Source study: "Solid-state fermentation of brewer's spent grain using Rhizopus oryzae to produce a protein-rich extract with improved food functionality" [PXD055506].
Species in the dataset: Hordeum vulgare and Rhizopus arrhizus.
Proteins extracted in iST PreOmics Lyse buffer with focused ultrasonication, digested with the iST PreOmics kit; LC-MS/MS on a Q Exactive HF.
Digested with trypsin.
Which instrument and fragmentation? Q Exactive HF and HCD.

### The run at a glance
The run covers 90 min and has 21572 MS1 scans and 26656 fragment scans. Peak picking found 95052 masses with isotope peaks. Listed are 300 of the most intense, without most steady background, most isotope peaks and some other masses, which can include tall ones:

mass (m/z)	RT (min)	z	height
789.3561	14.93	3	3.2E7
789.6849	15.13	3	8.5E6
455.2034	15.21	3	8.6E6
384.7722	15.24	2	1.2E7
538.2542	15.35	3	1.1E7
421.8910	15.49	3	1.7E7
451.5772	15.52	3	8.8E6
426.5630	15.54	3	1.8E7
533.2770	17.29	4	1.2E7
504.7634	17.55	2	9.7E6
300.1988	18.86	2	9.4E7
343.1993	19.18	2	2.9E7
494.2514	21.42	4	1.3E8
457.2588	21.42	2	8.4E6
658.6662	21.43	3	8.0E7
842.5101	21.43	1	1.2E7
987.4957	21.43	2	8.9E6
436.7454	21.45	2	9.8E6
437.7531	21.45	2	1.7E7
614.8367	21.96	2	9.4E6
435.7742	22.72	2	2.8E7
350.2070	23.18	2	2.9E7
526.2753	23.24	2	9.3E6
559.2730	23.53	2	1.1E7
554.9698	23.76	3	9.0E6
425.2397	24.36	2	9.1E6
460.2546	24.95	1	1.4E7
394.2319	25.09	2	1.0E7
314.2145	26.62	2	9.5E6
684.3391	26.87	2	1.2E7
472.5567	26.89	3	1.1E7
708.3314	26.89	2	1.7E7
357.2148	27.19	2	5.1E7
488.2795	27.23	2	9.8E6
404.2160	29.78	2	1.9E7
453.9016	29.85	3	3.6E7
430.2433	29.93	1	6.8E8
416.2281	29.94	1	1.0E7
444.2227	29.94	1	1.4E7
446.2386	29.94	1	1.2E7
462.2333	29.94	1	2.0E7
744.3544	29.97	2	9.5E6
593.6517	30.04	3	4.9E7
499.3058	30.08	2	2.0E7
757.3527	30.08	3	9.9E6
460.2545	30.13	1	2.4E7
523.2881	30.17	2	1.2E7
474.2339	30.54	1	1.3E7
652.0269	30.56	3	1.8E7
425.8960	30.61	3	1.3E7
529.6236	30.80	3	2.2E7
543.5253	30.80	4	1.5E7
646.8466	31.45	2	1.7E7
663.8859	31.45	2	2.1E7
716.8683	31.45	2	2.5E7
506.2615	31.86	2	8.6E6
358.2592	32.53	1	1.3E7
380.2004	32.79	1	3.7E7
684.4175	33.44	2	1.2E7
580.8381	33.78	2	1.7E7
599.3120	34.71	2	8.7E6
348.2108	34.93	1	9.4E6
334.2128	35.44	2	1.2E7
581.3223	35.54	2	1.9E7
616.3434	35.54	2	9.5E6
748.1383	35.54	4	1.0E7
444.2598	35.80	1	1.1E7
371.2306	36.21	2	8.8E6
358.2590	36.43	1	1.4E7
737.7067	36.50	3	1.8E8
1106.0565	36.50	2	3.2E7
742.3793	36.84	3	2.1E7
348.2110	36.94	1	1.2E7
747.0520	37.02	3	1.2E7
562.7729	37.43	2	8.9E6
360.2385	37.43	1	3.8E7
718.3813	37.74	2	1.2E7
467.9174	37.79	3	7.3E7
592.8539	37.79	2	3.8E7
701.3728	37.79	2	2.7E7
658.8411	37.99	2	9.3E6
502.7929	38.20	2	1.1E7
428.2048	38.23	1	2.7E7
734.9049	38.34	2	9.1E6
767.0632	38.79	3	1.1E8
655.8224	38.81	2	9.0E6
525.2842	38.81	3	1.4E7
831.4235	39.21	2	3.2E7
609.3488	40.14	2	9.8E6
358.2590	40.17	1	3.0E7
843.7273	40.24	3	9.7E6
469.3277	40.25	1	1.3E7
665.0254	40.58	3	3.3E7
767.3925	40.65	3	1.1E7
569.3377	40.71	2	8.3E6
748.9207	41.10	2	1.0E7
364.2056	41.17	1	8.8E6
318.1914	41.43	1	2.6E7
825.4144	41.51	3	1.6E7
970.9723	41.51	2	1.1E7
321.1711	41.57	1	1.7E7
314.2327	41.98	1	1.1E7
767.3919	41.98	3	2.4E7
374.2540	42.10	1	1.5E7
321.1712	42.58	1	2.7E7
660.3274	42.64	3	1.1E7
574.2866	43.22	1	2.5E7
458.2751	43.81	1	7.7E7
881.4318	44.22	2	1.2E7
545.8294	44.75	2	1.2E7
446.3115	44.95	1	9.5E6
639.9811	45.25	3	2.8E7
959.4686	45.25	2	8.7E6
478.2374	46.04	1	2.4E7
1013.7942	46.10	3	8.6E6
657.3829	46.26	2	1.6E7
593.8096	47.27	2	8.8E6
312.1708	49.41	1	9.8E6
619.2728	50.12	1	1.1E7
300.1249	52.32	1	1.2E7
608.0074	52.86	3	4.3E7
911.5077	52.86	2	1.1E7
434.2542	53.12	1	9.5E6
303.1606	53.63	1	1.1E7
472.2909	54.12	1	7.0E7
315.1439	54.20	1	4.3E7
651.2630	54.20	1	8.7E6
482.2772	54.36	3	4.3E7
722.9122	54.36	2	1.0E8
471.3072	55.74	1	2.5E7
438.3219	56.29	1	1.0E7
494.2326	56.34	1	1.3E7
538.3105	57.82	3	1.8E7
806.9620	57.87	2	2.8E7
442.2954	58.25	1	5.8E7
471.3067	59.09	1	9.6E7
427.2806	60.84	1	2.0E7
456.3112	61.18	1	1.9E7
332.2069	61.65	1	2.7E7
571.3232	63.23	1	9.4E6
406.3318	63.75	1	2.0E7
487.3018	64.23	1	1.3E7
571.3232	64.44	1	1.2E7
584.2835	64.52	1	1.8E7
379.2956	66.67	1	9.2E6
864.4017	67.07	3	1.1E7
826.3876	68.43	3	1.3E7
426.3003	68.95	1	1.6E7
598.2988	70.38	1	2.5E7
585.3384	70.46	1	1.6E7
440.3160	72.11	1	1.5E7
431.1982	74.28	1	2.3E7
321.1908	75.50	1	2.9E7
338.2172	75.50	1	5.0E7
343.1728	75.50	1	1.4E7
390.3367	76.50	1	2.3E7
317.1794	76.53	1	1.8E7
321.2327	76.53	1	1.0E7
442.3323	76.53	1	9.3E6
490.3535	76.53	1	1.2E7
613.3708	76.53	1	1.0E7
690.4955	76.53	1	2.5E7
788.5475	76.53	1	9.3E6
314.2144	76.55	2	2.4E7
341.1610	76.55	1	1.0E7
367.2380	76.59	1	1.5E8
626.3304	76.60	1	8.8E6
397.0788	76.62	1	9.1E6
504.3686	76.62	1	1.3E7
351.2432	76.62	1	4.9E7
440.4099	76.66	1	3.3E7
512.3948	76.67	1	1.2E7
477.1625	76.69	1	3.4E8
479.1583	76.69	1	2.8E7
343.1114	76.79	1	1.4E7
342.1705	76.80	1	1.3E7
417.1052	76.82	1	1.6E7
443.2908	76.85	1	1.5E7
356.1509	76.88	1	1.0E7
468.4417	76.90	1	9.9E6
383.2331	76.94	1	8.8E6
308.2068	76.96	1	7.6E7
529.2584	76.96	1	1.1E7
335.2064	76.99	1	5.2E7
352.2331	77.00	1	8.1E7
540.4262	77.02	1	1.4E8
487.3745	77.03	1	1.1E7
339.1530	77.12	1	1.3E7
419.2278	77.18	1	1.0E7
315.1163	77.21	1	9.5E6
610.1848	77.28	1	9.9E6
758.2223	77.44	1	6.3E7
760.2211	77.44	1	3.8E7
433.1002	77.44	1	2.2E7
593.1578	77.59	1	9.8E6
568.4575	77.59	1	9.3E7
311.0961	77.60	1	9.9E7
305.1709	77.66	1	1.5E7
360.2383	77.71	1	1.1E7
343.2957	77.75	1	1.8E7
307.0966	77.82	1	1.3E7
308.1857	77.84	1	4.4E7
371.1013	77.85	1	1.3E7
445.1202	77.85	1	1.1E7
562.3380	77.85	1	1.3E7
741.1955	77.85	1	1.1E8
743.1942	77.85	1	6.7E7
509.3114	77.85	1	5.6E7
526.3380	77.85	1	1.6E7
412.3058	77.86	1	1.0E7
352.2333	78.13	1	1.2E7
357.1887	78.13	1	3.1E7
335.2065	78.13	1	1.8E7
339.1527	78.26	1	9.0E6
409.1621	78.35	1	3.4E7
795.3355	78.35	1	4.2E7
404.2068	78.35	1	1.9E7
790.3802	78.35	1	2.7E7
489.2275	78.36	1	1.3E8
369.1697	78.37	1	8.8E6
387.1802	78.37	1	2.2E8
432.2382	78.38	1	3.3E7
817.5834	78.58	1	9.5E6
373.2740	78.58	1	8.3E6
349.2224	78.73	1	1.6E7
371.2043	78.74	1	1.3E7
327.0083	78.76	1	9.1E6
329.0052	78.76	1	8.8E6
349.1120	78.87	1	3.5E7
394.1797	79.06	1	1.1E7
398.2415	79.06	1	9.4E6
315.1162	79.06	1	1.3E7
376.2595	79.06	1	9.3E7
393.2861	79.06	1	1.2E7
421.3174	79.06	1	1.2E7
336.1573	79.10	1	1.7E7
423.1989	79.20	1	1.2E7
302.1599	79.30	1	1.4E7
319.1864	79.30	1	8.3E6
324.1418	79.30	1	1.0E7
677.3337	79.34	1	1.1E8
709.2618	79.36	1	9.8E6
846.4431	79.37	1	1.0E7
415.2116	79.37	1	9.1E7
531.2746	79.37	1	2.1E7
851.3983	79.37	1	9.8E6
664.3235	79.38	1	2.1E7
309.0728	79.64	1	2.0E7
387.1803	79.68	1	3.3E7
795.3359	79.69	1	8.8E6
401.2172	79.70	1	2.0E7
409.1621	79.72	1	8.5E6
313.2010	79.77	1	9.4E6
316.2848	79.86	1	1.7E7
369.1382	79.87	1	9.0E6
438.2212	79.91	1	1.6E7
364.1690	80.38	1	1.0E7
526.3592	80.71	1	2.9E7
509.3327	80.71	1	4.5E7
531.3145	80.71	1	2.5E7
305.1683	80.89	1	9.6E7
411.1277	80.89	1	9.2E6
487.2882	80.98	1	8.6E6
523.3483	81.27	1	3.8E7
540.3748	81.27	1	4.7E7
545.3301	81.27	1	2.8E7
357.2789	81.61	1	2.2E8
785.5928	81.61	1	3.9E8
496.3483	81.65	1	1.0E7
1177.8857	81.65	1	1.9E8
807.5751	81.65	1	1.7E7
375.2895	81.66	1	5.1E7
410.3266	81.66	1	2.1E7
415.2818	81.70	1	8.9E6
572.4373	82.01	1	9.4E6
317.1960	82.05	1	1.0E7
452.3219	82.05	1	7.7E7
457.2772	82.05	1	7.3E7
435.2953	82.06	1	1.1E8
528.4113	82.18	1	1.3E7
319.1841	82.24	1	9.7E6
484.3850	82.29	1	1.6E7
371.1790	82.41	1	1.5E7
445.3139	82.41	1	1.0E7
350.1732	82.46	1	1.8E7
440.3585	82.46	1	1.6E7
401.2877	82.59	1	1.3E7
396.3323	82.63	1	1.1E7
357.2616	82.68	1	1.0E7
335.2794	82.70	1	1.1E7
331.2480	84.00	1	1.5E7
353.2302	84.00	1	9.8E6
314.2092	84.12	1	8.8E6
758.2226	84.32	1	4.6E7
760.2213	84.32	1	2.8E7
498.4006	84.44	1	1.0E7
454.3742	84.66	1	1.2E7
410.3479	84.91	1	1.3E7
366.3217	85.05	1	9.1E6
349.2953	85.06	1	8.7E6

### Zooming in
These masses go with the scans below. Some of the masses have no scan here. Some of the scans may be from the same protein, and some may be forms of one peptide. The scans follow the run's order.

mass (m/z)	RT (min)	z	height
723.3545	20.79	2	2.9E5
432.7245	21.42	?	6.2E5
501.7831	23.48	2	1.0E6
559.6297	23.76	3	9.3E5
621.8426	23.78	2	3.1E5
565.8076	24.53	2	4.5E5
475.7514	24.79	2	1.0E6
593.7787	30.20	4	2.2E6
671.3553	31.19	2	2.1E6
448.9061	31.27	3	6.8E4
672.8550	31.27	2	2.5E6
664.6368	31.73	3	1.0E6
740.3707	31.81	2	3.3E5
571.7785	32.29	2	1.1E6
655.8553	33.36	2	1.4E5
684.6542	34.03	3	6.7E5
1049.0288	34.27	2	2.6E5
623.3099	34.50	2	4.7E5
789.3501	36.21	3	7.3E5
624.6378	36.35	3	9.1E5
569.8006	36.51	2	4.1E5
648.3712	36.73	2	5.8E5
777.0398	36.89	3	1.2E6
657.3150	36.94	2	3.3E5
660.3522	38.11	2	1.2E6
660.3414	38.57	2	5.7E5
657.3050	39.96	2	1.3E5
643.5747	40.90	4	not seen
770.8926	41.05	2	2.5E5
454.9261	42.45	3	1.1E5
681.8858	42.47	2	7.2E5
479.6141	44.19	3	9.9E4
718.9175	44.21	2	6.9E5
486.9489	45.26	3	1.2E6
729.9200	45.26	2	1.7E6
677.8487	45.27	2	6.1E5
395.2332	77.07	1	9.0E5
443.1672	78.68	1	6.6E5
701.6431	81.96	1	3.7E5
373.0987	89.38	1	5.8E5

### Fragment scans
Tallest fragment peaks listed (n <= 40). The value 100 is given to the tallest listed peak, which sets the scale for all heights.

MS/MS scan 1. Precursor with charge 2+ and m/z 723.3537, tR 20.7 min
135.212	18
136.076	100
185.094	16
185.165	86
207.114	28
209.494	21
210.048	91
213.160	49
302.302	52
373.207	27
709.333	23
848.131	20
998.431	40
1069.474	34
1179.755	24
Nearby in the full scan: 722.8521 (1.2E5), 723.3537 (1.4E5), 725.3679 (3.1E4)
Marked peaks: Imm-Y at 136.08, a2 at 185.17, b2 at 213.16, y10 at 998.43, y11 at 1069.47, y3 at 373.21
Candidate: VLYASGYSSGSPEK selected as M+1 - strong

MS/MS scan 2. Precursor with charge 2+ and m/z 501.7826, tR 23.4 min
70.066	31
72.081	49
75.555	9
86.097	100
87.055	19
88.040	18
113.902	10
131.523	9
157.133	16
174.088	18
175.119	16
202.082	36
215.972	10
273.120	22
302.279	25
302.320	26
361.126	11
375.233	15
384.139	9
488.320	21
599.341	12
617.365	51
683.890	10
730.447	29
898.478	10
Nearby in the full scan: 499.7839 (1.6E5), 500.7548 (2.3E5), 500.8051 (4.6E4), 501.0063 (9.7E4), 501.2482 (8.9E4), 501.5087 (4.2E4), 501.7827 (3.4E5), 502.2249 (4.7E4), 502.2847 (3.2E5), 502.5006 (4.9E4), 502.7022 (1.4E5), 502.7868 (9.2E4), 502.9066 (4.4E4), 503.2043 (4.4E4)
Marked peaks: Imm-L/I at 86.10, y5 at 617.37, Imm-V at 72.08, b2 at 202.08, y6 at 730.45, b3 at 273.12, y4 at 488.32, a1 at 87.06, a2 at 174.09, y1 at 175.12, y3 at 375.23, y5-H2O at 599.34
Candidate: NSAIEIVTR - very strong

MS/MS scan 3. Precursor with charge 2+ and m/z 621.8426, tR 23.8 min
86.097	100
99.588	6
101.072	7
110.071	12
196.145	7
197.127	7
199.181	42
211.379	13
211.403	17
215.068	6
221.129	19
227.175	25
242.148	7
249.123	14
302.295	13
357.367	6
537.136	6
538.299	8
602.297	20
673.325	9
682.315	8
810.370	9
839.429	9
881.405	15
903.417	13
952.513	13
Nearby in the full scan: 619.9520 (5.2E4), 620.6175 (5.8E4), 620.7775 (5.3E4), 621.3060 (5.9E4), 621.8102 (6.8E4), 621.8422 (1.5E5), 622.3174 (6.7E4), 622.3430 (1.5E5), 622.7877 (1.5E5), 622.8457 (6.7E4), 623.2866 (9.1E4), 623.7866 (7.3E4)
Marked peaks: Imm-L/I at 86.10, a2 at 199.18, b2 at 227.18, y5 at 602.30, y8 at 903.42, y9-CH4SO at 952.51, y6 at 673.33, y8-CH4SO at 839.43, y5-CH4SO at 538.30
Candidate: ILLTEAPM[Oxidation]NPK - strong

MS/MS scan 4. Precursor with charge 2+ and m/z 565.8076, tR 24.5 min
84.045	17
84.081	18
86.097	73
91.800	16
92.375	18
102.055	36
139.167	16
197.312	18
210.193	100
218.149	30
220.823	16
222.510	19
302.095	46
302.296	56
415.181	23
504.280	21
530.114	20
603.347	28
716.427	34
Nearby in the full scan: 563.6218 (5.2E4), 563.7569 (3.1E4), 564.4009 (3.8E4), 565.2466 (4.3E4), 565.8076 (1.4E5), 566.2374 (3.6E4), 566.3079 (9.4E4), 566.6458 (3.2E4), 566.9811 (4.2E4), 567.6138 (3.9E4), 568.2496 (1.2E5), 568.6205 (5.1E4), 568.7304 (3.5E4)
Marked peaks: Imm-L/I at 86.10, b3 at 302.10, Imm-E at 102.06, y7 at 716.43, y2 at 218.15, y6 at 603.35, b4 at 415.18, y5 at 504.28, Imm-K-NH3 at 84.08, Imm-E-H2O at 84.05
Candidate: DGELLVGQTAK - very strong

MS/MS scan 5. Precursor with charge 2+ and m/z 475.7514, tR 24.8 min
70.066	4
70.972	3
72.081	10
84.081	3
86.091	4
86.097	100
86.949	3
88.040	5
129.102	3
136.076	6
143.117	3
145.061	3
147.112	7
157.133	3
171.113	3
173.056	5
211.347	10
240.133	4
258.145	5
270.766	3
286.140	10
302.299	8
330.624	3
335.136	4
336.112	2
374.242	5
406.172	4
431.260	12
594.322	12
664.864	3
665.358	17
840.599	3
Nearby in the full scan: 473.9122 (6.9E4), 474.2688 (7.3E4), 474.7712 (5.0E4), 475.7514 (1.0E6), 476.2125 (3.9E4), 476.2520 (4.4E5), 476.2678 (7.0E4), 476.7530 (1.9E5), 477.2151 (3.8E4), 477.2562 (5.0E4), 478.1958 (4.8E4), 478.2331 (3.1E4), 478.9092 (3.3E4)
Marked peaks: Imm-L/I at 86.10, y6 at 665.36, y4 at 431.26, y5 at 594.32, b3 at 286.14, y1 at 147.11, Imm-Y at 136.08, a3 at 258.15, y3 at 374.24, a1 at 88.04, b2 at 173.06, AYGN internal at 406.17, YGN internal at 335.14, Imm-K-NH3 at 84.08, GL internal at 171.11, y1-H2O at 129.10, GL-CO internal at 143.12, a2 at 145.06
Candidate: DGLAYGNIK - very strong

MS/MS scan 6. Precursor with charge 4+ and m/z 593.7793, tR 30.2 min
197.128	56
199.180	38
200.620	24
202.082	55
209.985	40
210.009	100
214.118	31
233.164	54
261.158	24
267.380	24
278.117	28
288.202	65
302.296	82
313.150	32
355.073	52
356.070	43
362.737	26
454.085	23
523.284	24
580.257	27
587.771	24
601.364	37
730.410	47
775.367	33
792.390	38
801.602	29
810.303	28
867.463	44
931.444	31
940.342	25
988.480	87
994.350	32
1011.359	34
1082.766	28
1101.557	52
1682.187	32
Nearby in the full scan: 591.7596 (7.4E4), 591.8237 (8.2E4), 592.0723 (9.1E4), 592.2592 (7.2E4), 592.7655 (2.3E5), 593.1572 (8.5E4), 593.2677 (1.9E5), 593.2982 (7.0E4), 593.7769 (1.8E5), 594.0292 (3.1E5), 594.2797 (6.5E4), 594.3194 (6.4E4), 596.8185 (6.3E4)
Marked peaks: y9 at 988.48, b2 at 202.08, y10 at 1101.56, b9 at 1011.36, y6 at 775.37, b9-NH3 at 994.35, GGV internal at 214.12, y8 at 931.44, y4 at 523.28
Candidate: SNDNEHNAEFILGGVDHNVYK - strong

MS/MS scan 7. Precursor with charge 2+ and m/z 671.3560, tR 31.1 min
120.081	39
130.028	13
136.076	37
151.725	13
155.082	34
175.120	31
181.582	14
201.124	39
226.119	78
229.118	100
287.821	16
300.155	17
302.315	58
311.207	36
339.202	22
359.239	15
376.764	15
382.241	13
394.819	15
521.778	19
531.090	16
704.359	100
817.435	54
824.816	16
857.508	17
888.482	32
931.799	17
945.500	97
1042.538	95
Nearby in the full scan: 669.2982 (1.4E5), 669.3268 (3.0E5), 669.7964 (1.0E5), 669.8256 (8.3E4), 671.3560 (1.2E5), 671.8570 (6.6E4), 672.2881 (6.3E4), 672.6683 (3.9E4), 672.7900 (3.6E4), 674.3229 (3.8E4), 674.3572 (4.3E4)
Marked peaks: y6 at 704.36, b2 at 229.12, y9 at 945.50, y10 at 1042.54, APG internal at 226.12, y7 at 817.44, a2 at 201.12, PG internal at 155.08, y8 at 888.48, y1 at 175.12, PGAI internal at 339.20, y10²⁺ at 521.78, b3 at 300.16, y3 at 359.24
Candidate: IDAPGAISEEALR - very strong

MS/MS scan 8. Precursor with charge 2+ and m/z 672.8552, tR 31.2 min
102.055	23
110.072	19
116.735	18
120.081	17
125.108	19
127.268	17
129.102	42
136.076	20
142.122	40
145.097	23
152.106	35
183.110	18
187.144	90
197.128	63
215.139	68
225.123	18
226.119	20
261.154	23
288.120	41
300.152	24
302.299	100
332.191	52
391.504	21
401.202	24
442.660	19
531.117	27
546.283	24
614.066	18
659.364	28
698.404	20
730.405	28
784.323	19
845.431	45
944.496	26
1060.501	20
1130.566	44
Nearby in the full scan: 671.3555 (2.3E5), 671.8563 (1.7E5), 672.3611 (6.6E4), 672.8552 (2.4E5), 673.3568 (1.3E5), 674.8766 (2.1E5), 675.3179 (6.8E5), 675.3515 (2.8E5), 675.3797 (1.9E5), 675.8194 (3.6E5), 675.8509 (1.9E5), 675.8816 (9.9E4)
Marked peaks: a2 at 187.14, b2 at 215.14, b2-H2O at 197.13, y3 at 332.19, y8 at 845.43, y11 at 1130.57, y1-H2O at 129.10, TAD internal at 288.12, y7 at 730.41, y6 at 659.36, y9 at 944.50, y5 at 546.28, b4 at 401.20, DAL internal at 300.15, y2 at 261.15
Candidate: LTADVDALDVANK - very strong

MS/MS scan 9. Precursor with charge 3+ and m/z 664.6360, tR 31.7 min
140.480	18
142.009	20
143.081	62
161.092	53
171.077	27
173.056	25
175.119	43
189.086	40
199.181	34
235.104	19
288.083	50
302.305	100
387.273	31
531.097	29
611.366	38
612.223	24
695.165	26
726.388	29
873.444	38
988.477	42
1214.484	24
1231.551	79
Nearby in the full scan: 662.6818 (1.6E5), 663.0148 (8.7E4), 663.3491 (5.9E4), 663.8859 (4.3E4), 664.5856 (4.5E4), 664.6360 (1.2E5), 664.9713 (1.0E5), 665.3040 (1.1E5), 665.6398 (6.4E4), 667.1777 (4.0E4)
Marked peaks: y11 at 1231.55, a2 at 161.09, N[Deamidated]GD internal at 288.08, y1 at 175.12, y8 at 988.48, b2 at 189.09, y7 at 873.44, y5 at 611.37, y3 at 387.27, y6 at 726.39, b2-H2O at 171.08, N[Deamidated]G internal at 173.06
Candidate: STN[Deamidated]GDTALGGEDFDSHLVR - strong

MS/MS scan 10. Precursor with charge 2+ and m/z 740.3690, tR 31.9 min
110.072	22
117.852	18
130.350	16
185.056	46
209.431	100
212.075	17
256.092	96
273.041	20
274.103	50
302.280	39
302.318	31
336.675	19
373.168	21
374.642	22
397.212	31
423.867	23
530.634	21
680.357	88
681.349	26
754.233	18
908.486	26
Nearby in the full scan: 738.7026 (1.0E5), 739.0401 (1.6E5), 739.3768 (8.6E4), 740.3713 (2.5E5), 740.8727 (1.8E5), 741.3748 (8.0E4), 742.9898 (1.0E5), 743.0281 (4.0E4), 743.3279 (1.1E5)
Marked peaks: b3-H2O at 256.09, y6 at 680.36, b3 at 274.10, b2-H2O at 185.06, y3 at 397.21, y8 at 908.49, b4 at 373.17
Candidate: DSAVQADIPSVSYK - strong

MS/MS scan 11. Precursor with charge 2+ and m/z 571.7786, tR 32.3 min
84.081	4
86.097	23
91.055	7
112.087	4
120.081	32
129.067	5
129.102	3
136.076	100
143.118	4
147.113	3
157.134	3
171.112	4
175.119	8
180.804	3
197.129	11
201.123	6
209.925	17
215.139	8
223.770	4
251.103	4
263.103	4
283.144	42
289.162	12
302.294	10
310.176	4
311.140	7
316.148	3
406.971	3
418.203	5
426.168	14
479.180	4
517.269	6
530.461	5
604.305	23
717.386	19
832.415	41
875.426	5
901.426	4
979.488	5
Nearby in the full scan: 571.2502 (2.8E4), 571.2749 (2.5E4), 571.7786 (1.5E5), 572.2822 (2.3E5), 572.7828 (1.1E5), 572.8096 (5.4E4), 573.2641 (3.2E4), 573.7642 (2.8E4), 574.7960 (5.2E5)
Marked peaks: Imm-Y at 136.08, a2 at 283.14, y7 at 832.42, Imm-F at 120.08, Imm-L/I at 86.10, y5 at 604.31, y6 at 717.39, b3 at 426.17, y2 at 289.16, y1 at 175.12, b2 at 311.14, y4 at 517.27, LS internal at 201.12, y8 at 979.49, y3 at 418.20, FD internal at 263.10, Imm-R-NH3 at 112.09, DLS internal at 316.15
Candidate: YFDLSVENR - very strong

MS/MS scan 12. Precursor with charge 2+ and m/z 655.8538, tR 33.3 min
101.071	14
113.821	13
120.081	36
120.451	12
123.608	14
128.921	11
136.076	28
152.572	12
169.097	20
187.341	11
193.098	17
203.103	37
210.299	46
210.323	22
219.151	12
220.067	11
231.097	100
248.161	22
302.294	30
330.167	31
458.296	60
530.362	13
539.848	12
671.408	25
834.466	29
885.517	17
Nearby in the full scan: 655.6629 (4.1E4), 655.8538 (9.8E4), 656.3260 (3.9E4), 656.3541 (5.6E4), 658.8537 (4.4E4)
Marked peaks: b2 at 231.10, y4 at 458.30, a2 at 203.10, Imm-F at 120.08, b3 at 330.17, y8 at 834.47, Imm-Y at 136.08, y7 at 671.41, y2 at 248.16
Candidate: TEVFYGGVPITK - very strong

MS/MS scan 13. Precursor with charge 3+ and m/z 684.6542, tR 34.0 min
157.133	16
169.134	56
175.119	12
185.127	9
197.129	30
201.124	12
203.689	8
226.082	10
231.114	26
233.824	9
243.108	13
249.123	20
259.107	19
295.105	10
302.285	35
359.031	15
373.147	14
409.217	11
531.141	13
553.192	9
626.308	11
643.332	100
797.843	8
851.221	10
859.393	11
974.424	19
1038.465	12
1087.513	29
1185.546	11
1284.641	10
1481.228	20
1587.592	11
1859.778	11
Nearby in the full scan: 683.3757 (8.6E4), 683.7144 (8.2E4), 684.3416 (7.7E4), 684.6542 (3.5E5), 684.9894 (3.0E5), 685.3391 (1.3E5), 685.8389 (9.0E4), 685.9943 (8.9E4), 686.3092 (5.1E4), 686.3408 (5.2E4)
Marked peaks: y5 at 643.33, PV-CO internal at 169.13, PV internal at 197.13, y9 at 1087.51, a2 at 249.12, y8 at 974.42, b2-H2O at 259.11, b3-H2O at 373.15, NQ internal at 243.11, y1 at 175.12, y5-NH3 at 626.31, y7 at 859.39, b16-H2O at 1859.78, y3 at 409.22
Candidate: EFNQSYPVIDTDPHFSR - strong

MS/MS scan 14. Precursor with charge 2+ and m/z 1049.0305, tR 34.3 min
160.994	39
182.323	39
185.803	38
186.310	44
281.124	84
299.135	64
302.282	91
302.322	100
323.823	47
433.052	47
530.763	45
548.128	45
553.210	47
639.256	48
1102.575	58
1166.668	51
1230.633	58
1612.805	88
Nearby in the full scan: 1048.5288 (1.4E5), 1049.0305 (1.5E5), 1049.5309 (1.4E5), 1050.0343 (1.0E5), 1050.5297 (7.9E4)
Marked peaks: y16 at 1612.81, y12 at 1230.63, y10 at 1102.58
Candidate: ANPSNPGDIGAPM[Oxidation]SGVVVEIR selected as M+1 - weak

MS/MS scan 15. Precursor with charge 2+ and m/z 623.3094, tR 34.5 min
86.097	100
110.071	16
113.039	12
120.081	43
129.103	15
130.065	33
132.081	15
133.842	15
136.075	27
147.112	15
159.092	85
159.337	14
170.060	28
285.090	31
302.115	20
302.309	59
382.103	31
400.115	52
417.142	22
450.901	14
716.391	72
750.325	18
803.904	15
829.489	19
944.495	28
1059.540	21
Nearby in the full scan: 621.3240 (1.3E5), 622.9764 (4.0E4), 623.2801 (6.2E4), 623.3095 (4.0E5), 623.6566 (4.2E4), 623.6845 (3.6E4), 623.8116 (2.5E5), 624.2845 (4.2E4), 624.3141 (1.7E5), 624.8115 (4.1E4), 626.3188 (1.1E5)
Marked peaks: Imm-L/I at 86.10, Imm-W at 159.09, y7 at 716.39, y9 at 944.50, b3 at 417.14, y10 at 1059.54, b2 at 302.12, y8 at 829.49, y1-H2O at 129.10, y1 at 147.11
Candidate: WDDIGGLENVK - very strong

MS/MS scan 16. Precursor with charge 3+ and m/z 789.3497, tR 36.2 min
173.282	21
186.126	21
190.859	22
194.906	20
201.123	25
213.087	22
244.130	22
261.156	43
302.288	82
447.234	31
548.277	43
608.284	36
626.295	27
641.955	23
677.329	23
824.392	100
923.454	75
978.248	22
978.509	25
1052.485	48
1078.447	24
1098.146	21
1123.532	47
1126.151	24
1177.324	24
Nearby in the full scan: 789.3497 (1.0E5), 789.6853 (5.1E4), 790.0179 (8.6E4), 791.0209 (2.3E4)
Marked peaks: y6 at 824.39, y7 at 923.45, y8 at 1052.49, y9 at 1123.53, y4 at 548.28, y2 at 261.16, b5-H2O at 608.28, y3 at 447.23, b5 at 626.30, a2 at 201.12, b9-H2O at 1078.45, y5 at 677.33, y2-NH3 at 244.13
Candidate: EVLHM[Oxidation]PEDEM[Oxidation]AEVFETWNK - very strong

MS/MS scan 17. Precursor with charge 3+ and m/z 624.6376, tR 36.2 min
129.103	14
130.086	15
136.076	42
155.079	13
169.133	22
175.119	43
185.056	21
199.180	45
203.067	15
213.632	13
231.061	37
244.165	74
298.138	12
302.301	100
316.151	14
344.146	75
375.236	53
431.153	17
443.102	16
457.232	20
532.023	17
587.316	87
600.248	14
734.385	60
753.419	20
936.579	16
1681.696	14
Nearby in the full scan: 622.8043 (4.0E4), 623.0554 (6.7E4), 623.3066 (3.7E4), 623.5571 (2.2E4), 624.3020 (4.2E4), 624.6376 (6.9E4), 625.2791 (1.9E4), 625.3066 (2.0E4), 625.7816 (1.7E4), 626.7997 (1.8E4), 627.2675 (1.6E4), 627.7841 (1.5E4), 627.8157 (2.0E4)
Marked peaks: y5 at 587.32, b3 at 344.15, y6 at 734.39, y3 at 375.24, y1 at 175.12, b2 at 231.06, b4 at 457.23, a2 at 203.07, a3 at 316.15
Candidate: DDIIIDGGNSHFPDSIR selected as M+1 - strong

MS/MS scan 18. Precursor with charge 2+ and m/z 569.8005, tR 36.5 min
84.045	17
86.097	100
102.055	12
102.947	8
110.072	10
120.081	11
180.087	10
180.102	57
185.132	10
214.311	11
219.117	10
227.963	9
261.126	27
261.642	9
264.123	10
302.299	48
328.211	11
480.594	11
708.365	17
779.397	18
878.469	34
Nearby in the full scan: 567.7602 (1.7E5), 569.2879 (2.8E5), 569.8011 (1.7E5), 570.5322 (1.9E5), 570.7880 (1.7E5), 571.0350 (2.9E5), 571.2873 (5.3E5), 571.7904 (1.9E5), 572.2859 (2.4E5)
Marked peaks: Imm-L/I at 86.10, y8 at 878.47, b2 at 261.13, y7 at 779.40, y6 at 708.37, Imm-F at 120.08
Candidate: IM[Oxidation]VATDIFGR - strong

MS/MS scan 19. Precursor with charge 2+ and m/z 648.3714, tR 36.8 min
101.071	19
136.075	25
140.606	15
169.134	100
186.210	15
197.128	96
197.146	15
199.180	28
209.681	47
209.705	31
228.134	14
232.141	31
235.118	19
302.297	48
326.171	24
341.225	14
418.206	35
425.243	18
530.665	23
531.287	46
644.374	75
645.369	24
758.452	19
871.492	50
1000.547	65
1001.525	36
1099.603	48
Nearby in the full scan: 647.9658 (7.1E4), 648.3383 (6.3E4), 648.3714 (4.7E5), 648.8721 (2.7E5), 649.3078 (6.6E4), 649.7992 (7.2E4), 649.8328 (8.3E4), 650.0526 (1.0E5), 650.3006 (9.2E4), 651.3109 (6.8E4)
Marked peaks: a2 at 169.13, b2 at 197.13, y6 at 644.37, y9 at 1000.55, y8 at 871.49, y10 at 1099.60, y5 at 531.29, y4 at 418.21, y2 at 232.14, PVE internal at 326.17, b4 at 425.24, NI internal at 228.13
Candidate: VPVENIILGEGR - very strong

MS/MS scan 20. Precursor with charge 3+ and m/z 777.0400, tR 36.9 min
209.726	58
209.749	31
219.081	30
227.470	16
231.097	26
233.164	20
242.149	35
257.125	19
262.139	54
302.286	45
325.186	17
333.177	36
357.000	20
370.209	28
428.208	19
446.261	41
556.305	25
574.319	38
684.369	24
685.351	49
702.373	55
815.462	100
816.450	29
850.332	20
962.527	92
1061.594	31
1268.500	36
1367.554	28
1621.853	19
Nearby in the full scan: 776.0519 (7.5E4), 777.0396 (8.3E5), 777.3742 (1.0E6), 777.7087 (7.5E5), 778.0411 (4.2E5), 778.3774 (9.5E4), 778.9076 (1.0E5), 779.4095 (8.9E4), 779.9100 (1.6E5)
Marked peaks: y7 at 815.46, y8 at 962.53, y6 at 702.37, y2 at 262.14, y6-NH3 at 685.35, y4 at 446.26, y5 at 574.32, b11 at 1268.50, y3 at 333.18, LQ internal at 242.15, y9 at 1061.59, b2 at 219.08, b12 at 1367.55, LQQ internal at 370.21, TE internal at 231.10, y5-H2O at 556.31, y6-H2O at 684.37, b7 at 850.33, QQ internal at 257.13
Candidate: AM[Oxidation]TTEHYSTTEVFLQQIADK - very strong

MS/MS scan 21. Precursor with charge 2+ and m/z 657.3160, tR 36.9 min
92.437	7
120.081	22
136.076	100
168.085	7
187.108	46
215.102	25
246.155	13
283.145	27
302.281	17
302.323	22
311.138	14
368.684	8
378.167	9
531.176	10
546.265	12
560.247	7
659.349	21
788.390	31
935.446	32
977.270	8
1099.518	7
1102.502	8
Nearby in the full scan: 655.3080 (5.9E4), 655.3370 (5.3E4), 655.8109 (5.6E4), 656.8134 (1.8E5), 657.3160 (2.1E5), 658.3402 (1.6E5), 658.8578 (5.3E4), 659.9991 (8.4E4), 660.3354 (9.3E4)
Marked peaks: Imm-Y at 136.08, a2 at 187.11, y7 at 788.39, YF-CO internal at 283.15, b2 at 215.10, Imm-F at 120.08, y6 at 659.35, YF internal at 311.14, y2 at 246.16, y5 at 546.27, b3 at 378.17
Candidate: DVYFELNGEAR selected as M+1 - very strong

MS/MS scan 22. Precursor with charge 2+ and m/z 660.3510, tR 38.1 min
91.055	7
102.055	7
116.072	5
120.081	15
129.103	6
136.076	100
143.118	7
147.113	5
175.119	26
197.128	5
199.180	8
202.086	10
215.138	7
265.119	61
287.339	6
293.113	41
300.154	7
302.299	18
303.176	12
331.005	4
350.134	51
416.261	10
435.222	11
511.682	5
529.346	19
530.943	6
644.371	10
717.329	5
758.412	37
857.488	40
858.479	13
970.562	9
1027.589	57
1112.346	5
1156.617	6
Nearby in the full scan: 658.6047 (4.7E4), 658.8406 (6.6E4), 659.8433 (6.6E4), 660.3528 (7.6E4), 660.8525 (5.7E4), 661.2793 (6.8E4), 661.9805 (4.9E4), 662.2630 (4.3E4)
Marked peaks: Imm-Y at 136.08, a2 at 265.12, y9 at 1027.59, b3 at 350.13, b2 at 293.11, y7 at 857.49, y6 at 758.41, y1 at 175.12, y4 at 529.35, y2 at 303.18, y3 at 416.26, y5 at 644.37, y8 at 970.56, Imm-E at 102.06, EGL internal at 300.15, y10 at 1156.62
Candidate: YEGLVNDLIQR - very strong

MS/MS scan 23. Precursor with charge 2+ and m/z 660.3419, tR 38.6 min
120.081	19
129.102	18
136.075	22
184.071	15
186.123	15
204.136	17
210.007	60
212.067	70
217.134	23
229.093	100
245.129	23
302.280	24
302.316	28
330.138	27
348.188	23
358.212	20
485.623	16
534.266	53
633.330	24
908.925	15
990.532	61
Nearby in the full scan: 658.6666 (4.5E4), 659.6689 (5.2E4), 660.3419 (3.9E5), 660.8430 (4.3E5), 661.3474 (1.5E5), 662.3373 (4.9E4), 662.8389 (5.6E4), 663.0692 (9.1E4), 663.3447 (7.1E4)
Marked peaks: b2 at 229.09, b2-NH3 at 212.07, y9 at 990.53, y5 at 534.27, b3 at 330.14, y6 at 633.33, PF-CO internal at 217.13, y4 at 348.19, PF internal at 245.13, PFI internal at 358.21, Imm-F at 120.08, y1-H2O at 129.10, y2 at 204.14, y2-H2O at 186.12
Candidate: NNTPFIVWGSGK - very strong

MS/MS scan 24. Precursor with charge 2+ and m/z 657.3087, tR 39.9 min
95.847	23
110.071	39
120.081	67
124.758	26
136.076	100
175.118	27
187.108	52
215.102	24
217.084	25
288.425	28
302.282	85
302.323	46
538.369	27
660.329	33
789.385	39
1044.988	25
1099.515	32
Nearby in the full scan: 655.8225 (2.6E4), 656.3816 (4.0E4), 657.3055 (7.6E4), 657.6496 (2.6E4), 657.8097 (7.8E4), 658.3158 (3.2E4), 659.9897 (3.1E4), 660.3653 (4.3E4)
Marked peaks: Imm-Y at 136.08, Imm-F at 120.08, a2 at 187.11, y7 at 789.39, y6 at 660.33, y9 at 1099.52, y1 at 175.12, b2 at 215.10
Candidate: DVYFELN[Deamidated]GEAR - very weak

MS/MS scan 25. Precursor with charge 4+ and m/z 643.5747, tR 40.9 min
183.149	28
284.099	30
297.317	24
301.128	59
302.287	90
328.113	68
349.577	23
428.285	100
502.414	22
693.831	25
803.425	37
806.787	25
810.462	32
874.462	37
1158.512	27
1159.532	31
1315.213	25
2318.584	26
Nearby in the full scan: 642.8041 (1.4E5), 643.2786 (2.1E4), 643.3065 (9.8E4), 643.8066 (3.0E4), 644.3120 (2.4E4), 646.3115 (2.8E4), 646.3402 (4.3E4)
Marked peaks: y4 at 428.29, PDD internal at 328.11, b2 at 301.13, y8 at 874.46, y7 at 803.43
Candidate: YHAQFFHQVPDDVLADM[Oxidation]LPLAK - weak

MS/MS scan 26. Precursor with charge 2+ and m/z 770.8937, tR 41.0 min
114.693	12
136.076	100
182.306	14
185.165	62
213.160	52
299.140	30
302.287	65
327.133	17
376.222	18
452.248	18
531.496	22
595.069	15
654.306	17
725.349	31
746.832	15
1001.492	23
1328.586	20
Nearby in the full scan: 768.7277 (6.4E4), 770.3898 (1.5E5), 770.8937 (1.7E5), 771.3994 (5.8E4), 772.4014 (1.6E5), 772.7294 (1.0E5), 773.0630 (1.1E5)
Marked peaks: Imm-Y at 136.08, a2 at 185.17, b2 at 213.16, y7 at 725.35, YY-CO internal at 299.14, y9 at 1001.49, y4 at 452.25, b3 at 376.22, y6 at 654.31, YY internal at 327.13
Candidate: IVYYYIASDGTFK selected as M+1 - very strong

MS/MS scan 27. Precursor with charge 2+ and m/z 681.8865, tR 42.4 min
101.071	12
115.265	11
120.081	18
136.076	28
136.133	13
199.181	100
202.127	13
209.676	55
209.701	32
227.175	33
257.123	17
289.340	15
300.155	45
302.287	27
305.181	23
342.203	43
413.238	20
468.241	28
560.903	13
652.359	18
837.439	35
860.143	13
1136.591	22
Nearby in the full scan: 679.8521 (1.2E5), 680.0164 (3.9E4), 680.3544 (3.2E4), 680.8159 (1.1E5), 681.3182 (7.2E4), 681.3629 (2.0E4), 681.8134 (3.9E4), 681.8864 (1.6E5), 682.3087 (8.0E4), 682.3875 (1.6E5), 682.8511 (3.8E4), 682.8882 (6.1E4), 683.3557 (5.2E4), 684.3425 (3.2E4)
Marked peaks: a2 at 199.18, LDA internal at 300.16, b3 at 342.20, y8 at 837.44, b2 at 227.18, Imm-Y at 136.08, y4 at 468.24, y3 at 305.18, y11 at 1136.59, b4 at 413.24, y6 at 652.36, GQA internal at 257.12, Imm-Q at 101.07
Candidate: LLDALGQALYASK - very strong

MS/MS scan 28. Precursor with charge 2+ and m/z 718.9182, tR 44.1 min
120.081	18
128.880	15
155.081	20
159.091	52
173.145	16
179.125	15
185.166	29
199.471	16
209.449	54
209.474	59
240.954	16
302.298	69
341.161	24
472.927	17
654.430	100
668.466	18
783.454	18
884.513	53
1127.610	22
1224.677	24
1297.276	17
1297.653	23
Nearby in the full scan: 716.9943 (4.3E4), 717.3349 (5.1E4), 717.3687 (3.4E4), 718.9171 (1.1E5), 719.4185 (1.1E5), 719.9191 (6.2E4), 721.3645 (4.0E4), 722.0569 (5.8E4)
Marked peaks: y6 at 654.43, y8 at 884.51, Imm-W at 159.09, a2 at 185.17, PGW internal at 341.16, y11 at 1224.68, y10 at 1127.61, PG internal at 155.08
Candidate: IVPGWTEPIVIGR - strong

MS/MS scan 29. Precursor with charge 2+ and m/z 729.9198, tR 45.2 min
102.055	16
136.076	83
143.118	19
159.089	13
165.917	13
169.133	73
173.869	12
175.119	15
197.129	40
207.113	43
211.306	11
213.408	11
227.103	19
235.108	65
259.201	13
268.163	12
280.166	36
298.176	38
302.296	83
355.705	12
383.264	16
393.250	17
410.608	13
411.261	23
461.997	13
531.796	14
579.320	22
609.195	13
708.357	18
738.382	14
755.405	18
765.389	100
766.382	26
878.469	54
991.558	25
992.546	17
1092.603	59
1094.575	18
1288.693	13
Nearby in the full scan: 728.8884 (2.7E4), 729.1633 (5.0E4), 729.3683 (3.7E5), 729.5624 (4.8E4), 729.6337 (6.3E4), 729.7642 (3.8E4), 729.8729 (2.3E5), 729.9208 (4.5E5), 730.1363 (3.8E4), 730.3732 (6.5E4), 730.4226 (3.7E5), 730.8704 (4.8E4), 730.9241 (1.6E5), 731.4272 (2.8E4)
Marked peaks: y7 at 765.39, Imm-Y at 136.08, y10 at 1092.60, y8 at 878.47, PVT internal at 298.18, PVT-H2O internal at 280.17, y9 at 991.56, IPVT internal at 411.26, y5 at 579.32, a2 at 143.12, y6 at 708.36, Imm-E at 102.06, y1 at 175.12, b3 at 268.16
Candidate: GIPVTLIGEAVYAR - very strong

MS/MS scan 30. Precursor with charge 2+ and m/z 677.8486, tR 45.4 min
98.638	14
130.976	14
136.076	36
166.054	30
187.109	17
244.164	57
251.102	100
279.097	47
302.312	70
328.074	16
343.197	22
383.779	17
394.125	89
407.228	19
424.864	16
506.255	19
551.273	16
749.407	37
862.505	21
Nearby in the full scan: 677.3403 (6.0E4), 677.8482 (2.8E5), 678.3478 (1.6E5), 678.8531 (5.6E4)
Marked peaks: a2 at 251.10, b3 at 394.13, y2 at 244.16, b2 at 279.10, y7 at 749.41, Imm-Y at 136.08, ISAA internal at 343.20, y8 at 862.51, y3 at 407.23
Candidate: DYDVISAALYPK - very strong

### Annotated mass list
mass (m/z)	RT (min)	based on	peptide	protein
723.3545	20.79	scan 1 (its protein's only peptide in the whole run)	VLYASGYSSGSPEK selected as M+1	Glutathione S-transferase 3, mitochondrial (A0A9P6YNB1) (rests on one peptide)
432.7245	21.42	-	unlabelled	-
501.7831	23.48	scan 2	NSAIEIVTR	Pyruvate carboxylase (A0A9P7CFW1)
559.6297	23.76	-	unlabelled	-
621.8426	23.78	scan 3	ILLTEAPM[Oxidation]NPK	Actin-related protein 2 (A0A9P6XXE5)
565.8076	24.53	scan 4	DGELLVGQTAK	Iron-sulfur cluster biogenesis chaperone, mitochondrial (A0A9P6XWR1)
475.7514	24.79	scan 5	DGLAYGNIK	Peptidase A1 domain-containing protein (A0A9P6YKY4)
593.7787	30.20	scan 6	SNDNEHNAEFILGGVDHNVYK	Peptidase A1 domain-containing protein (A0A9P6YKY4)
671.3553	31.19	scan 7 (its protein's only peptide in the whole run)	IDAPGAISEEALR	Small COPII coat GTPase SAR1 (A0A9P6Y5G6) (rests on one peptide)
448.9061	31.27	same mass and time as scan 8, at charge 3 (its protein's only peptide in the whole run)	LTADVDALDVANK	Large ribosomal subunit protein uL23 N-terminal domain-containing protein (A0A9P6Y9D6) (rests on one peptide)
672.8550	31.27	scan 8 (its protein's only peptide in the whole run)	LTADVDALDVANK	Large ribosomal subunit protein uL23 N-terminal domain-containing protein (A0A9P6Y9D6) (rests on one peptide)
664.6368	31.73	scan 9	STN[Deamidated]GDTALGGEDFDSHLVR	Iron-sulfur cluster biogenesis chaperone, mitochondrial (A0A9P6XWR1)
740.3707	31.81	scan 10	DSAVQADIPSVSYK	Iron-sulfur cluster biogenesis chaperone, mitochondrial (A0A9P6XWR1)
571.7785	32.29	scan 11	YFDLSVENR	Isocitrate dehydrogenase [NADP] (A0A9P7CB82)
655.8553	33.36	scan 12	TEVFYGGVPITK	ATP-dependent RNA helicase SUB2 (A0A9P6WYN8)
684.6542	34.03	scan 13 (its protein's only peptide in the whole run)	EFNQSYPVIDTDPHFSR	Uncharacterized protein (A0A9P7C9B1) (rests on one peptide)
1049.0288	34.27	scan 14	ANPSNPGDIGAPM[Oxidation]SGVVVEIR selected as M+1 (only a guess)	Pyruvate carboxylase (A0A9P7CFW1), if the peptide is right
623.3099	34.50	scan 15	WDDIGGLENVK	Cell division cycle protein 48 (A0A9P6YJ35) (or a close relative)
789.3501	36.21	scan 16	EVLHM[Oxidation]PEDEM[Oxidation]AEVFETWNK	6-phosphogluconate dehydrogenase, decarboxylating (A0A9P6YKD8)
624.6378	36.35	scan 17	DDIIIDGGNSHFPDSIR selected as M+1	6-phosphogluconate dehydrogenase, decarboxylating (A0A9P6YKD8)
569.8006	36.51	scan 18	IM[Oxidation]VATDIFGR	ATP-dependent RNA helicase SUB2 (A0A9P6WYN8)
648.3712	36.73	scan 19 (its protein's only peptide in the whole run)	VPVENIILGEGR	SH3 domain-containing protein (A0A9P6Y9L9) (rests on one peptide)
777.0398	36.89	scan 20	AM[Oxidation]TTEHYSTTEVFLQQIADK	Isocitrate dehydrogenase [NADP] (A0A9P7CB82)
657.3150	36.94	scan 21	DVYFELNGEAR selected as M+1	Pyruvate carboxylase (A0A9P7CFW1)
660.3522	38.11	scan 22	YEGLVNDLIQR	Iron-sulfur cluster biogenesis chaperone, mitochondrial (A0A9P6XWR1)
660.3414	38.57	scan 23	NNTPFIVWGSGK	GDP-L-fucose synthase (A0A9P6YAU0)
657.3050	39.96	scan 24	DVYFELN[Deamidated]GEAR (only a guess)	Pyruvate carboxylase (A0A9P7CFW1), if the peptide is right
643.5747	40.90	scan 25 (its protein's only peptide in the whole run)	YHAQFFHQVPDDVLADM[Oxidation]LPLAK (uncertain)	HIT domain-containing protein (A0A9P7BUB0), if the peptide is right (rests on one peptide)
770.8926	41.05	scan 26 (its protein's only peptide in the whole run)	IVYYYIASDGTFK selected as M+1	a variant or close relative of Phosphoacetylglucosamine mutase (A0A9P6YKK7) (rests on one peptide)
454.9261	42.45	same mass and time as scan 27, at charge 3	LLDALGQALYASK	6-phosphogluconate dehydrogenase, decarboxylating (A0A9P6YKD8)
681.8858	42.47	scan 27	LLDALGQALYASK	6-phosphogluconate dehydrogenase, decarboxylating (A0A9P6YKD8)
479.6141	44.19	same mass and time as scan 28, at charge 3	IVPGWTEPIVIGR	a variant or close relative of Isocitrate dehydrogenase [NADP] (A0A9P7CB82)
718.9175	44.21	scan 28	IVPGWTEPIVIGR	a variant or close relative of Isocitrate dehydrogenase [NADP] (A0A9P7CB82)
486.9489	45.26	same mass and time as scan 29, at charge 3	GIPVTLIGEAVYAR	6-phosphogluconate dehydrogenase, decarboxylating (A0A9P6YKD8)
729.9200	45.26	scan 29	GIPVTLIGEAVYAR	6-phosphogluconate dehydrogenase, decarboxylating (A0A9P6YKD8)
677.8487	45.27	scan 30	DYDVISAALYPK	Pyruvate carboxylase (A0A9P7CFW1)
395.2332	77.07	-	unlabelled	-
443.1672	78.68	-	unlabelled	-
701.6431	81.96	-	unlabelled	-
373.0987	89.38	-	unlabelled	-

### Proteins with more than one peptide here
- Scans 2, 21 and 30: 3 peptides of Pyruvate carboxylase (G6F51_001267, A0A9P7CFW1). These scans cover residues 1001-1012, 1072-1082 and 1090-1098 of its 1179 residues. Scans 14 and 24 may belong here too.
- Scans 4, 9, 10 and 22: 4 peptides of Iron-sulfur cluster biogenesis chaperone, mitochondrial (G6F51_012406, A0A9P6XWR1). These scans cover residues 76-86, 110-123, 247-265 and 333-343 of its 656 residues.
- Scans 5 and 6: 2 peptides of Peptidase A1 domain-containing protein (G6F51_002062, A0A9P6YKY4). These scans cover residues 35-43 and 208-228 of its 395 residues.
- Scans 11, 20 and 28: 3 peptides of Isocitrate dehydrogenase [NADP] (G6F51_005581, A0A9P7CB82) or of its close relatives.
- Scans 12 and 18: 2 peptides of ATP-dependent RNA helicase SUB2 (G6F64_011880, A0A9P6WYN8). These scans cover residues 152-163 and 349-358 of its 435 residues.
- Scans 16, 17, 27 and 29: 4 peptides of 6-phosphogluconate dehydrogenase, decarboxylating (G6F51_002703, A0A9P6YKD8). These scans cover residues 95-111, 207-225, 275-288 and 319-331 of its 483 residues.